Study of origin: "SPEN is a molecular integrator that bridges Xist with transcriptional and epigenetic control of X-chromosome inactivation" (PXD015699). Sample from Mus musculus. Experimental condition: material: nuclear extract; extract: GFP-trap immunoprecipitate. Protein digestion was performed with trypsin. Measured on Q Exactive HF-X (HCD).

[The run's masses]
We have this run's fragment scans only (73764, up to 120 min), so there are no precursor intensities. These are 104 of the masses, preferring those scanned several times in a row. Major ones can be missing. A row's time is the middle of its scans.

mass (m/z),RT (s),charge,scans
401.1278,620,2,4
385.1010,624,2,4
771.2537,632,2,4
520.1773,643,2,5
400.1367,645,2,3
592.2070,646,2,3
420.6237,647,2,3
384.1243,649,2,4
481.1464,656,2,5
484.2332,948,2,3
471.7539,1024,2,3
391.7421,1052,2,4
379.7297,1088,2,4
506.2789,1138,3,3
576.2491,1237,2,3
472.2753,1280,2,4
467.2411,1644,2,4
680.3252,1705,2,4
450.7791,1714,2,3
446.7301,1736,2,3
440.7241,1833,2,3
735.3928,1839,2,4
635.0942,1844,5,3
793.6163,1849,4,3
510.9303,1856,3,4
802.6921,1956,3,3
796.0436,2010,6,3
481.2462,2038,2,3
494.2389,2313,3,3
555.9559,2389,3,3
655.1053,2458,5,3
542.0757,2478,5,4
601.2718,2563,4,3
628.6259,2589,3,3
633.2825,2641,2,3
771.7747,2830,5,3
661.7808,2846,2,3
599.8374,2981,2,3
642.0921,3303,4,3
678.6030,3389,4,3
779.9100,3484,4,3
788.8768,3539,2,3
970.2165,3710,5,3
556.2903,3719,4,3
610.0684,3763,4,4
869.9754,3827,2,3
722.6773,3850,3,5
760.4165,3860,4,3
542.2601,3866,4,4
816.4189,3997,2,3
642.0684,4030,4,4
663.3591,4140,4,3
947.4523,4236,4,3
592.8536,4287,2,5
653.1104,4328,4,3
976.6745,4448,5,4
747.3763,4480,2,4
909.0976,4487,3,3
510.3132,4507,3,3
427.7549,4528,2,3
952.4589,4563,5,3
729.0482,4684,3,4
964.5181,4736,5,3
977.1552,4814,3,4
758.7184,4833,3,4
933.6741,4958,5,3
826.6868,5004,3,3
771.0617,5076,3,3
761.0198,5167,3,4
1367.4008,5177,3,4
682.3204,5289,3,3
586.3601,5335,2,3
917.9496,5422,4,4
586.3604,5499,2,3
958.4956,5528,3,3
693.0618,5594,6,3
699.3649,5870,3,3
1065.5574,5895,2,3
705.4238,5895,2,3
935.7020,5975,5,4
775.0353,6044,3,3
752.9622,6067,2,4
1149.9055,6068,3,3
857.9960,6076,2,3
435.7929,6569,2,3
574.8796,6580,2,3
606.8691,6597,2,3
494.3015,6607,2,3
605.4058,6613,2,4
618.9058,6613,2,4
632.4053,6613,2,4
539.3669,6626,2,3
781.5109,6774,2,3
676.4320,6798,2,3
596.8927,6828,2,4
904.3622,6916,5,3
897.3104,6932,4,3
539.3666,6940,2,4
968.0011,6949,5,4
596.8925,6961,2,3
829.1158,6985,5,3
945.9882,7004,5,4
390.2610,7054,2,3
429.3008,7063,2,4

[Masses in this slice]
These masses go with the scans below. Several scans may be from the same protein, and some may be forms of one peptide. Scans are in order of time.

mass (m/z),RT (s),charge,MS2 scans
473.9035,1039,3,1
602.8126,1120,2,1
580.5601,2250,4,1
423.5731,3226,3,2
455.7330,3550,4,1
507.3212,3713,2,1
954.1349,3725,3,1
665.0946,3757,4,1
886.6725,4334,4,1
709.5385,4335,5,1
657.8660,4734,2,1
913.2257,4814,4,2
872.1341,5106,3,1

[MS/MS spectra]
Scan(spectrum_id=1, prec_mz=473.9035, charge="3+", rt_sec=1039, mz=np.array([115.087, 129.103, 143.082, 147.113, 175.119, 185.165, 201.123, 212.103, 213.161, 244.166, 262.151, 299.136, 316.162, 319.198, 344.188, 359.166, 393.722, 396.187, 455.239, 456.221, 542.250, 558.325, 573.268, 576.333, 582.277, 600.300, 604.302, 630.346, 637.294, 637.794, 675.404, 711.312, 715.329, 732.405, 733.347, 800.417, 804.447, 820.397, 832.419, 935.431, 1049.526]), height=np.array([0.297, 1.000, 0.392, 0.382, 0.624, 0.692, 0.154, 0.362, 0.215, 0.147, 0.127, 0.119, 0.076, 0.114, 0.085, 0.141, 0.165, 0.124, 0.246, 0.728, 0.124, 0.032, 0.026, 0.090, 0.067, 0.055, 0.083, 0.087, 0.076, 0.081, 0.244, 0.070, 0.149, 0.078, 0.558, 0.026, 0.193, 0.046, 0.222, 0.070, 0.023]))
Possible sequences:
#1 KQDLDDEEKTAK (confident, 99%)
Source protein: DNA/RNA-binding protein KIN17 (Kin, Q8K339)
Fragment assignments: 147.11 y1 | 319.20 y3 | 576.33 y5 | 820.40 y7 | 935.43 y8 | 582.28 y10++ | 600.30 b5 | 715.33 b6 | 637.29 b11++ | 129.10 y1-H2O | 201.12 y2-NH3 | 558.33 y5-H2O | 573.27 y10-H2O++ | 637.79 y11-NH3++ | 542.25 b9-H2O++ | 344.19 a3

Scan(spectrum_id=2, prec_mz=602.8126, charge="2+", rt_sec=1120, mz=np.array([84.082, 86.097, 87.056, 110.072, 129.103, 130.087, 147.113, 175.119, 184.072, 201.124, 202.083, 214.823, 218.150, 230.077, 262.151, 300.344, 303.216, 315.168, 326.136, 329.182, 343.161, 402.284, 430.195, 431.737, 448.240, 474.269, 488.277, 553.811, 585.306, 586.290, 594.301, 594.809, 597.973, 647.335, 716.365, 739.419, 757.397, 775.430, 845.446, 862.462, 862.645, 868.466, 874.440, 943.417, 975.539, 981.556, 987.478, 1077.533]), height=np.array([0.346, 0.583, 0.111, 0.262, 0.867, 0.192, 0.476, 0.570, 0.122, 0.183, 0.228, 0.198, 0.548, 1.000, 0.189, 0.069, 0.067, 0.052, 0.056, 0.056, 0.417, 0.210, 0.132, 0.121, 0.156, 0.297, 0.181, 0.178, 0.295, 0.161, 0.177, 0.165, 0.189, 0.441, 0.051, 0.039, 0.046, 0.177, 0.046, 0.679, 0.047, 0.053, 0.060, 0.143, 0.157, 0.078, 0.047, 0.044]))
Possible sequences:
#1 NDISKAQTEAK (confident, 99%)
Source protein: Structural maintenance of chromosomes protein 2 (Smc2, Q8CG48)
Fragment assignments: 147.11 y1 | 218.15 y2 | 448.24 y4 | 647.34 y6 | 775.43 y7 | 862.46 y8 | 431.74 y8++ | 975.54 y9 | 488.28 y9++ | 230.08 b2 | 343.16 b3 | 430.20 b4 | 315.17 b6++ | 987.48 b9 | 129.10 y1-H2O | 130.09 y1-NH3 | 201.12 y2-NH3 | 329.18 y3-H2O | 845.45 y8-NH3 | 326.14 b3-NH3 | 87.06 a1 | 202.08 a2 | 594.30 prec-NH3++ | 84.08 imm. K-NH3 | 86.10 imm. L/I

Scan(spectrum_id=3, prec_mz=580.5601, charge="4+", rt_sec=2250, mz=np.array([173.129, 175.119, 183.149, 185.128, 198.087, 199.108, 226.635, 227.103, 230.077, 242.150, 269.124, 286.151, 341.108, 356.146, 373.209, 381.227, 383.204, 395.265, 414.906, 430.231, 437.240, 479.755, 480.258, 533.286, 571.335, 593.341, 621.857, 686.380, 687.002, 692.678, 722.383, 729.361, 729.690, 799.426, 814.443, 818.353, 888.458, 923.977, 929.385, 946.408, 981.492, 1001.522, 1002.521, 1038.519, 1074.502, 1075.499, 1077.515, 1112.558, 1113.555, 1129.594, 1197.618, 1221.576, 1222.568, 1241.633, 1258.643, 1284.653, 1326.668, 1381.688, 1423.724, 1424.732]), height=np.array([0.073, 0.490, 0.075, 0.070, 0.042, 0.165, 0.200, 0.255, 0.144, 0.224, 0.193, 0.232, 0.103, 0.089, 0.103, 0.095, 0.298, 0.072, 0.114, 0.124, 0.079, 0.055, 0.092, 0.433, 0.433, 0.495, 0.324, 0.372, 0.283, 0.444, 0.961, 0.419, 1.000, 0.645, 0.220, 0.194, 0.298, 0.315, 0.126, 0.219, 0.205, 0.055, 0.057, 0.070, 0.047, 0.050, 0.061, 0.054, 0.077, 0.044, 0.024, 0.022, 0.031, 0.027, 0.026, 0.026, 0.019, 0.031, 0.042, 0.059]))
Possible sequences:
#1 ERPPIEPEETPPRPSLYRR (confident, 99%)
Source protein: Acylglycerol kinase, mitochondrial (Agk, Q9ESW4)
Fragment assignments: 175.12 y1 | 571.34 y9++ | 381.23 y9+++ | 621.86 y10++ | 414.91 y10+++ | 686.38 y11++ | 799.43 y13++ | 533.29 y13+++ | 286.15 b2 | 383.20 b3 | 480.26 b4 | 593.34 b5 | 722.38 b6 | 1077.52 b9 | 269.12 b2-NH3 | 199.11 internal TP | 227.10 internal EP | 356.15 internal EPE | 437.24 internal PPIE

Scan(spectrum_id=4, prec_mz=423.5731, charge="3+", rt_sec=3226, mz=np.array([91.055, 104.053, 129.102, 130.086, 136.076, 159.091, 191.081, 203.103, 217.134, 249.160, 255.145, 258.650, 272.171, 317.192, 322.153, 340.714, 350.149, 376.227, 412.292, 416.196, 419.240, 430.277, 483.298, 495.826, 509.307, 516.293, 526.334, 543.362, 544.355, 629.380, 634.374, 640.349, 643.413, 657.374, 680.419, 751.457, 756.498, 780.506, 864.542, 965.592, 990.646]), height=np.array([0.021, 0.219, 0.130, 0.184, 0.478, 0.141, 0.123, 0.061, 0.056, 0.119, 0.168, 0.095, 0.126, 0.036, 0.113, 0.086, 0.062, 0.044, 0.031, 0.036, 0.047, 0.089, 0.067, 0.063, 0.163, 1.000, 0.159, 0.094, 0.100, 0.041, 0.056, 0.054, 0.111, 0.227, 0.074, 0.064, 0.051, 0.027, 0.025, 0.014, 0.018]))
Possible sequences:
#1 YWYLGPLKTK (probable, 90%)
Source protein: Acylglycerol kinase, mitochondrial (Agk, Q9ESW4)
Fragment assignments: 643.41 y6 | 756.50 y7 | 350.15 b2 | 129.10 y1-H2O | 130.09 y1-NH3 | 322.15 a2 | 136.08 imm. Y | 159.09 imm. W
Probable co-eluting peptide: TTVTLAHLLAAR, 3+, precursor 422.92. Ions: 203.10 b2 | 317.19 y3 | 430.28 y4 | 543.36 y5 | 680.42 y6 | 751.46 y7 | 864.54 y8 | 965.59 y9

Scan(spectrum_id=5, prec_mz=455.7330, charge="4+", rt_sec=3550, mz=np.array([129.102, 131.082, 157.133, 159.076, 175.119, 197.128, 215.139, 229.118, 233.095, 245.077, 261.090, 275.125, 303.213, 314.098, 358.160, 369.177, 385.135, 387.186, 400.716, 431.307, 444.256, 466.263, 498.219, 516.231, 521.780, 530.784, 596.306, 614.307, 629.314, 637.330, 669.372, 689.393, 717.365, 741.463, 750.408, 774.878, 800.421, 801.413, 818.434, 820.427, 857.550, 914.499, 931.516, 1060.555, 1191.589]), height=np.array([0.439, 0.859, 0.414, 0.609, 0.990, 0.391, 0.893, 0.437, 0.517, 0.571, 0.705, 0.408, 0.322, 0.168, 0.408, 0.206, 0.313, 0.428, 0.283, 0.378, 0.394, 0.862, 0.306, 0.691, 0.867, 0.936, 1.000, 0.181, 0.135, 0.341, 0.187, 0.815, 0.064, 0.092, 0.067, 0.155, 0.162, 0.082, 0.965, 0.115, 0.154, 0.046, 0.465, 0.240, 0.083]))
Possible sequences:
#1 SALDEIMELEEEKKR (confident, 99%)
Source protein: DNA/RNA-binding protein KIN17 (Kin, Q8K339)
Fragment assignments: 175.12 y1 | 303.21 y2 | 431.31 y3 | 689.39 y5 | 818.43 y6 | 931.52 y7 | 466.26 y7++ | 1060.56 y8 | 530.78 y8++ | 1191.59 y9 | 596.31 y9++ | 717.37 y11++ | 774.88 y12++ | 159.08 b2 | 387.19 b4 | 516.23 b5 | 629.31 b6 | 800.42 y6-H2O | 801.41 y6-NH3 | 400.72 y6-H2O++ | 914.50 y7-NH3 | 521.78 y8-H2O++ | 369.18 b4-H2O | 498.22 b5-H2O | 131.08 a2 | 229.12 internal LD | 233.10 internal ME-CO | 245.08 internal DE | 261.09 internal ME | 358.16 internal LDE

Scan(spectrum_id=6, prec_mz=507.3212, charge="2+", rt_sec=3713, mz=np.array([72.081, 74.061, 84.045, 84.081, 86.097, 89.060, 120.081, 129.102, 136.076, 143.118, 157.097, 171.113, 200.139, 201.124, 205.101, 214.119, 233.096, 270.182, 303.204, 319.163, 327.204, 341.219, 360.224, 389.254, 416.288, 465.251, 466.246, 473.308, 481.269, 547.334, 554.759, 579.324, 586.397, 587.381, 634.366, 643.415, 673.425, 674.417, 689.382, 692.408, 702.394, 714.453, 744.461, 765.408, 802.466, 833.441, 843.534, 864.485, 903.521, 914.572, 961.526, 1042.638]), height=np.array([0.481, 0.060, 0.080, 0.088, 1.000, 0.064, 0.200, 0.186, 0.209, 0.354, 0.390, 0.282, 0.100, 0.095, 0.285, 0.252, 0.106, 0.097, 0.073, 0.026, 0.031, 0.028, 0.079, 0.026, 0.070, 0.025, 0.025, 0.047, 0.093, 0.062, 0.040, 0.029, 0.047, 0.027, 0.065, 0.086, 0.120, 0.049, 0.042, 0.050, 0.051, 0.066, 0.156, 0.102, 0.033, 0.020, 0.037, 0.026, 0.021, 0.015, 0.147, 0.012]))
Possible sequences:
#1 GLVASLINVK (confident, 99%)
Source protein: Structural maintenance of chromosomes protein 2 (Smc2, Q8CG48)
Fragment assignments: 360.22 y3 | 473.31 y4 | 586.40 y5 | 673.43 y6 | 744.46 y7 | 843.53 y8 | 171.11 b2 | 270.18 b3 | 341.22 b4 | 129.10 y1-H2O | 143.12 a2 | 201.12 internal SL | 214.12 internal NV | 327.20 internal INV | 72.08 imm. V | 84.08 imm. K-NH3 | 86.10 imm. L/I
Probable co-eluting peptide: LLIHQSLAGGIIGVK, 3+, precursor 506.98. Ions: 303.20 y3 | 416.29 y4 | 643.42 y7 | 692.41 b6 | 714.45 y8 | 914.57 y10

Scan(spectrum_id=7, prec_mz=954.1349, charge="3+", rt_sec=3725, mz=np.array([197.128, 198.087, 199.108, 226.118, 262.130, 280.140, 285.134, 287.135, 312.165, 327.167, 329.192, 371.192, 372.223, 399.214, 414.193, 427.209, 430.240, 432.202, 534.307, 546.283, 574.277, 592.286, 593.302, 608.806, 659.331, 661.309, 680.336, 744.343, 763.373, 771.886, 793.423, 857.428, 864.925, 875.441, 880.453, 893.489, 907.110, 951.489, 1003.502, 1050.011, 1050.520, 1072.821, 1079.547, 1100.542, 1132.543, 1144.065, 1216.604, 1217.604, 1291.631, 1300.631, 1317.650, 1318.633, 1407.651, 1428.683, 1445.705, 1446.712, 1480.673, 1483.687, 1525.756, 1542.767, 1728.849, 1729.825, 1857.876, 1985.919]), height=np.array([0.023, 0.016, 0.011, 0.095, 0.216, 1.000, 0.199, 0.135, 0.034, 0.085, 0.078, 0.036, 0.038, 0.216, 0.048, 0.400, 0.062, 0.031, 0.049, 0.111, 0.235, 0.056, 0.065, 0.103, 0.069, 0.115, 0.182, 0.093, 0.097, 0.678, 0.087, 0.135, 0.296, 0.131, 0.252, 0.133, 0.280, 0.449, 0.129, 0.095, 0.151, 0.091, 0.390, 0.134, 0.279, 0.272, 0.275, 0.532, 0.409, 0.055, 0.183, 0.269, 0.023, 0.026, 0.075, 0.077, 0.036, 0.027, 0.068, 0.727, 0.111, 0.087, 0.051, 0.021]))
Possible sequences:
#1 AAHFFSTLQEWPQTHQASISYTGPR (confident, 99%)
Source protein: Acylglycerol kinase, mitochondrial (Agk, Q9ESW4)
Fragment assignments: 329.19 y3 | 430.24 y4 | 593.30 y5 | 680.34 y6 | 793.42 y7 | 880.45 y8 | 951.49 y9 | 1079.55 y10 | 1216.60 y11 | 608.81 y11++ | 1317.65 y12 | 659.33 y12++ | 1445.71 y13 | 1542.77 y14 | 771.89 y14++ | 1728.85 y15 | 864.93 y15++ | 1857.88 y16 | 1050.01 y18++ | 1100.54 y19++ | 1144.07 y20++ | 1217.60 y21++ | 280.14 b3 | 427.21 b4 | 574.28 b5 | 661.31 b6 | 875.44 b8 | 1003.50 b9 | 1132.54 b10 | 312.17 y3-NH3 | 1428.68 y13-NH3 | 262.13 b3-H2O | 744.34 b7-H2O | 857.43 b8-H2O | 399.21 a4 | 546.28 a5 | 226.12 internal PQ | 285.13 internal HF | 287.14 internal QAS | 327.17 internal PQT | 371.19 internal LQE | 432.20 internal HFF | 592.29 internal PQTHQ | 1050.52 y18++ 13C | 1446.71 y13 13C

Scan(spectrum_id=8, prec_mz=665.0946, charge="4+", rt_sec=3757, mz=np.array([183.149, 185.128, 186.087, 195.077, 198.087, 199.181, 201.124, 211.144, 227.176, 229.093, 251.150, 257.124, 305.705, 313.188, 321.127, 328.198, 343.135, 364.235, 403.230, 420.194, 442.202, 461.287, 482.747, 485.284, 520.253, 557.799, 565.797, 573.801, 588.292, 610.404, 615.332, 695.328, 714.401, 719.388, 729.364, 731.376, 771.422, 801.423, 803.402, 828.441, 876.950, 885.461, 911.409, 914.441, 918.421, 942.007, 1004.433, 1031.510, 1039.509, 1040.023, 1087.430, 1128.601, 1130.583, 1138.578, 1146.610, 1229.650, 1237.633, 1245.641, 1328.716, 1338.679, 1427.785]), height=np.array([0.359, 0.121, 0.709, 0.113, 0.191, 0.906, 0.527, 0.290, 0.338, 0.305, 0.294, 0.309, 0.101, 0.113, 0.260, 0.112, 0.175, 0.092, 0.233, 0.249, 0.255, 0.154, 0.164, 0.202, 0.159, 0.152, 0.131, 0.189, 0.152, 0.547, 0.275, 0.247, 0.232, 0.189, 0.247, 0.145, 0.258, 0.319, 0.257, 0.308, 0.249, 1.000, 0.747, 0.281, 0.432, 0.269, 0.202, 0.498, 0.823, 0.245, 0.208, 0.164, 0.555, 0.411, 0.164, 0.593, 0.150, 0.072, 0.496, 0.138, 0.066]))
Possible sequences:
#1 NAAPILHLSGMDVTVVKTDYEGQAK (probable, 90%)
Source protein: Acylglycerol kinase, mitochondrial (Agk, Q9ESW4)
Fragment assignments: 403.23 y4 | 695.33 y6 | 911.41 y8 | 1039.51 y9 | 520.25 y9++ | 1138.58 y10 | 1237.63 y11 | 1338.68 y12 | 719.39 y13++ | 914.44 y17++ | 186.09 b2 | 257.12 b3 | 201.12 y2-NH3 | 328.20 y3-H2O | 801.42 b16-NH3++ | 364.24 internal ILH | 461.29 internal PILH

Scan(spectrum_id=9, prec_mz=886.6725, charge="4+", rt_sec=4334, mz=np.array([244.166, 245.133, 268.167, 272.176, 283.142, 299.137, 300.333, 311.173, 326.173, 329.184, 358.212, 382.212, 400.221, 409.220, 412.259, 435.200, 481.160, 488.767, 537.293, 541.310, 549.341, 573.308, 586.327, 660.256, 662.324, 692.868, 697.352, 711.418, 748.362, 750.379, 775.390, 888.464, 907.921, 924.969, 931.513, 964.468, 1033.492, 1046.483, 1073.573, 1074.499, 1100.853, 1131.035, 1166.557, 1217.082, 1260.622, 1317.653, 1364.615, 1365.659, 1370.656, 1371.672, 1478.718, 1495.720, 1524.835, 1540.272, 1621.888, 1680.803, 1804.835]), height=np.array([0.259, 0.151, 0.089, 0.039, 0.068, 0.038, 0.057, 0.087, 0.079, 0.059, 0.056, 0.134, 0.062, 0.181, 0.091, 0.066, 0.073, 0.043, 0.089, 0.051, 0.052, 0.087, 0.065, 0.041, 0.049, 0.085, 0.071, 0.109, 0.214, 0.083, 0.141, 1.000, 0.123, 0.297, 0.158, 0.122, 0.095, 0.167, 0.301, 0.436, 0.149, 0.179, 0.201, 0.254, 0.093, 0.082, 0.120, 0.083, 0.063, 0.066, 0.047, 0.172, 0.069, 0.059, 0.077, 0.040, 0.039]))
Possible sequences:
#1 MLSDYDWINAEKHLFGQPNSAYDFKTNNPK (possible, 60%)
Source protein: Structural maintenance of chromosomes protein 2 (Smc2, Q8CG48), if the peptide is right
Fragment assignments: 244.17 y2 | 358.21 y3 | 573.31 y5 | 1495.72 y13 | 748.36 y13++ | 1680.80 y15 | 1260.62 y22++ | 245.13 b2 | 1100.85 b28+++ | 1478.72 y13-NH3

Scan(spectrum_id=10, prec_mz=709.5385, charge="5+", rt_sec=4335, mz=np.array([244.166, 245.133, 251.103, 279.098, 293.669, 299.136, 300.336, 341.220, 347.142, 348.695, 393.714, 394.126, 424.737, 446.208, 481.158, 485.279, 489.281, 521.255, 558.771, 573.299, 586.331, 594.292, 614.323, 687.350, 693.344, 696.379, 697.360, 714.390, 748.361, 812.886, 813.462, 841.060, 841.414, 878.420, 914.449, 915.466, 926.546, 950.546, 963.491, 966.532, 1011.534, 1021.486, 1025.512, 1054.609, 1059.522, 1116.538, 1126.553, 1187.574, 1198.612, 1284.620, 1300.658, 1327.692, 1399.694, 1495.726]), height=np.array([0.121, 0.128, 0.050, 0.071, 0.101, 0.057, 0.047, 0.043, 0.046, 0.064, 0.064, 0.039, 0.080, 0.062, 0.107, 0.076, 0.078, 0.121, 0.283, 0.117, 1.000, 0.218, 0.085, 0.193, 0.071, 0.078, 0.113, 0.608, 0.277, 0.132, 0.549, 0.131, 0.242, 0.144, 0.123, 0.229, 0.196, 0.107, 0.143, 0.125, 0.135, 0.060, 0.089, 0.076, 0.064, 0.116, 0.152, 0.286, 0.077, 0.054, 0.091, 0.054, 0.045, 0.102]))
Possible sequences:
#1 MLSDYDWINAEKHLFGQPNSAYDFKTNNPK (probable, 90%)
Source protein: Structural maintenance of chromosomes protein 2 (Smc2, Q8CG48)
Fragment assignments: 244.17 y2 | 573.30 y5 | 424.74 y7++ | 963.49 y8 | 1126.55 y9 | 1284.62 y11 | 1495.73 y13 | 748.36 y13++ | 914.45 y16++ | 693.34 y18+++ | 245.13 b2

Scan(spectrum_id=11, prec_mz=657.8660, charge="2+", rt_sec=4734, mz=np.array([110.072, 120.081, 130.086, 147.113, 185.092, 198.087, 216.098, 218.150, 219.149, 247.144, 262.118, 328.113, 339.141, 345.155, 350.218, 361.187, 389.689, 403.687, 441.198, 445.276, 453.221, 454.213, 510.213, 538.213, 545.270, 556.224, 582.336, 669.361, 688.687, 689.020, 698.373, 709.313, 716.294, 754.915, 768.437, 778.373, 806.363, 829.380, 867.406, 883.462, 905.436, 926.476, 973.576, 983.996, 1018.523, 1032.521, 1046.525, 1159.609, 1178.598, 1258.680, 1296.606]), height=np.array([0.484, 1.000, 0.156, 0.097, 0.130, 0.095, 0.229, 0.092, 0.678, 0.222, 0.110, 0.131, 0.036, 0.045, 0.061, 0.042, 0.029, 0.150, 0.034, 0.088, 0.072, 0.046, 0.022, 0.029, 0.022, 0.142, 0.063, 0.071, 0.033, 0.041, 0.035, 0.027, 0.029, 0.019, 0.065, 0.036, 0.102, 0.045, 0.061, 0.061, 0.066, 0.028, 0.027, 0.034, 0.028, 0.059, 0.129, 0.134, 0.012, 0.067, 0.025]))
Possible sequences: no peptide assigned
Part of the spectrum fits: VFNTTPDDLDLHVIYDVSHNIAK, 4+, precursor 657.33. Ions: 147.11 y1 | 218.15 y2 | 247.14 b2 | 361.19 b3 | 445.28 y4 | 582.34 y5 | 768.44 y7 | 883.46 y8 | 1046.53 y9 | 1159.61 y10 | 1258.68 y11

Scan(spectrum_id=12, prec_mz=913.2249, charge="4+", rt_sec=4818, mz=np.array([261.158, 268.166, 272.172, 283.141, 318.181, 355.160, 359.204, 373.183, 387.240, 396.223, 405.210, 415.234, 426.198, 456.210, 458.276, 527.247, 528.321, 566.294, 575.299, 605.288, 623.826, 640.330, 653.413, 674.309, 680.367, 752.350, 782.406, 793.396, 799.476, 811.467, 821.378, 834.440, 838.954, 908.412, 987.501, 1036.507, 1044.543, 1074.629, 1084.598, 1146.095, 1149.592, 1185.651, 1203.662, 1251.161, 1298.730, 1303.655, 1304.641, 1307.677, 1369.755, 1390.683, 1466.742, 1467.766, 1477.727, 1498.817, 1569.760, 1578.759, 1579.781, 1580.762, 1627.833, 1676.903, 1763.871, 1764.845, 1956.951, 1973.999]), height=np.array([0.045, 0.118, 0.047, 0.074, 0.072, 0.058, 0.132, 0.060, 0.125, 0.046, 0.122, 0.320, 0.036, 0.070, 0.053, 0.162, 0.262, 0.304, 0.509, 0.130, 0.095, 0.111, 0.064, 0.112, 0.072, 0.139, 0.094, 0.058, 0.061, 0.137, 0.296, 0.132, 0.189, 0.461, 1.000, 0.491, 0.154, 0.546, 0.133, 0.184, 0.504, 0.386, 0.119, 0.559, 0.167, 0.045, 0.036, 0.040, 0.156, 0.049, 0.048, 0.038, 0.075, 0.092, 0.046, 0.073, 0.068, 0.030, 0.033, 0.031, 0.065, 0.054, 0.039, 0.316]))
Possible sequences:
#1 RTDEATFSKIPIGFIPLGQTSSLSHTLFAESGNK (confident, 99%)
Source protein: Acylglycerol kinase, mitochondrial (Agk, Q9ESW4)
Fragment assignments: 261.16 y2 | 318.18 y3 | 405.21 y4 | 605.29 y6 | 752.35 y7 | 1303.66 y12 | 1390.68 y13 | 1477.73 y14 | 1578.76 y15 | 1763.87 y17 | 1974.00 y19 | 987.50 y19++ | 1146.10 y22++ | 1251.16 y24++ | 834.44 y24+++ | 373.18 b3 | 674.31 b6 | 821.38 b7 | 908.41 b8 | 1036.51 b9 | 1149.59 b10 | 575.30 b10++ | 623.83 b11++ | 680.37 b12++ | 782.41 b14++ | 1676.90 b15 | 838.95 b15++ | 1956.95 y19-NH3 | 566.29 b10-H2O++ | 268.17 internal PIG | 396.22 internal PLGQ | 415.23 internal PIGF | 528.32 internal PIGFI
Probable co-eluting peptide: TPQEAITDGLEIVVSPR, 2+, precursor 912.99. Ions: 272.17 y2 | 359.20 y3 | 456.21 b4 | 458.28 y4 | 527.25 b5 | 640.33 b6 | 1084.60 y10 | 1185.65 y11 | 1298.73 y12 | 1498.82 y14

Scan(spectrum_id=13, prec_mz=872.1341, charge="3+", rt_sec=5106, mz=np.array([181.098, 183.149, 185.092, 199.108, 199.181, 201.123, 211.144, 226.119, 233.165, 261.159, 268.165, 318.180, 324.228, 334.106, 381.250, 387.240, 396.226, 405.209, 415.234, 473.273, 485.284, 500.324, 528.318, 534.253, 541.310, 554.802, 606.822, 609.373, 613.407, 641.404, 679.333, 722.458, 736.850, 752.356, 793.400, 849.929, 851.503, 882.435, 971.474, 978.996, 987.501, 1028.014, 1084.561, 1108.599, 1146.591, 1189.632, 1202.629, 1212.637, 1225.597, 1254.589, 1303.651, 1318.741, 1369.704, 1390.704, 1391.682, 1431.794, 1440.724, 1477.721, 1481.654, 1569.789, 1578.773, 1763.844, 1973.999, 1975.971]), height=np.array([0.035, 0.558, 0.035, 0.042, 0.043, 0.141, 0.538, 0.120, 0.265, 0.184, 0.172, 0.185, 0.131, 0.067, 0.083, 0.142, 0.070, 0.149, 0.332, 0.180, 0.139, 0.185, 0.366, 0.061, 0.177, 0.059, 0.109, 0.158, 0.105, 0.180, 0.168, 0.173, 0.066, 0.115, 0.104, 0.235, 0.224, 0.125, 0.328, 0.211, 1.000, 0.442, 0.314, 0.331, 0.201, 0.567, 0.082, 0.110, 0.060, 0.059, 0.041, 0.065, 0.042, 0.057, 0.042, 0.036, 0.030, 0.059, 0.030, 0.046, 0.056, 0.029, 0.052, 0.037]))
Compared with scan 12, the neutral mass is about 1035.49 Da lighter. Recurring here: that scan's y7, y12, y13, y14, y15, y17, y19 and y19++. Shifted by that mass: scan 12's b15 to 641.40 (b6 here).
Possible sequences:
#1 IPIGFIPLGQTSSLSHTLFAESGNK (confident, 99%)
Source protein: Acylglycerol kinase, mitochondrial (Agk, Q9ESW4)
Fragment assignments: 261.16 y2 | 318.18 y3 | 405.21 y4 | 534.25 y5 | 752.36 y7 | 1303.65 y12 | 1390.70 y13 | 1477.72 y14 | 1578.77 y15 | 1763.84 y17 | 882.44 y17++ | 1974.00 y19 | 987.50 y19++ | 1202.63 y23++ | 211.14 b2 | 324.23 b3 | 381.25 b4 | 528.32 b5 | 641.40 b6 | 979.00 y19-NH3++ | 183.15 a2 | 500.32 a5 | 613.41 a6 | 201.12 internal SL | 268.17 internal PIG | 396.23 internal PLGQ | 415.23 internal PIGF

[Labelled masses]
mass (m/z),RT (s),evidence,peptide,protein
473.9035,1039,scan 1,KQDLDDEEKTAK,Kin
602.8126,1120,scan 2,NDISKAQTEAK,Smc2
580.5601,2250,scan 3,ERPPIEPEETPPRPSLYRR,Agk
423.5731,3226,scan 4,YWYLGPLKTK,Agk
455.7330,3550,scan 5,SALDEIMELEEEKKR,Kin
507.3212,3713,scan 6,GLVASLINVK,Smc2
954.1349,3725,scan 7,AAHFFSTLQEWPQTHQASISYTGPR,Agk
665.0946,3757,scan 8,NAAPILHLSGMDVTVVKTDYEGQAK,Agk
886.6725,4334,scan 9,MLSDYDWINAEKHLFGQPNSAYDFKTNNPK (uncertain),"Smc2, if the peptide is right"
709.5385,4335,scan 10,MLSDYDWINAEKHLFGQPNSAYDFKTNNPK,Smc2
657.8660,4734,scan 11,unknown,-
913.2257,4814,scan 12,RTDEATFSKIPIGFIPLGQTSSLSHTLFAESGNK,Agk
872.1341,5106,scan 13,IPIGFIPLGQTSSLSHTLFAESGNK,Agk

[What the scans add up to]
- Scans 1 and 5: 2 peptides of DNA/RNA-binding protein KIN17 (Kin, Q8K339). These scans cover residues 160-171 and 257-271 of its 391 residues.
- Scans 2, 6 and 10: 3 peptides of Structural maintenance of chromosomes protein 2 (Smc2, Q8CG48). These scans cover residues 407-417, 524-533 and 934-963 of its 1191 residues. Scan 9 may belong here too.
- Scans 3, 4, 7, 8, 12 and 13: 6 peptides of Acylglycerol kinase, mitochondrial (Agk, Q9ESW4). These scans cover residues 83-107, 138-171 and 224-277 of its 421 residues.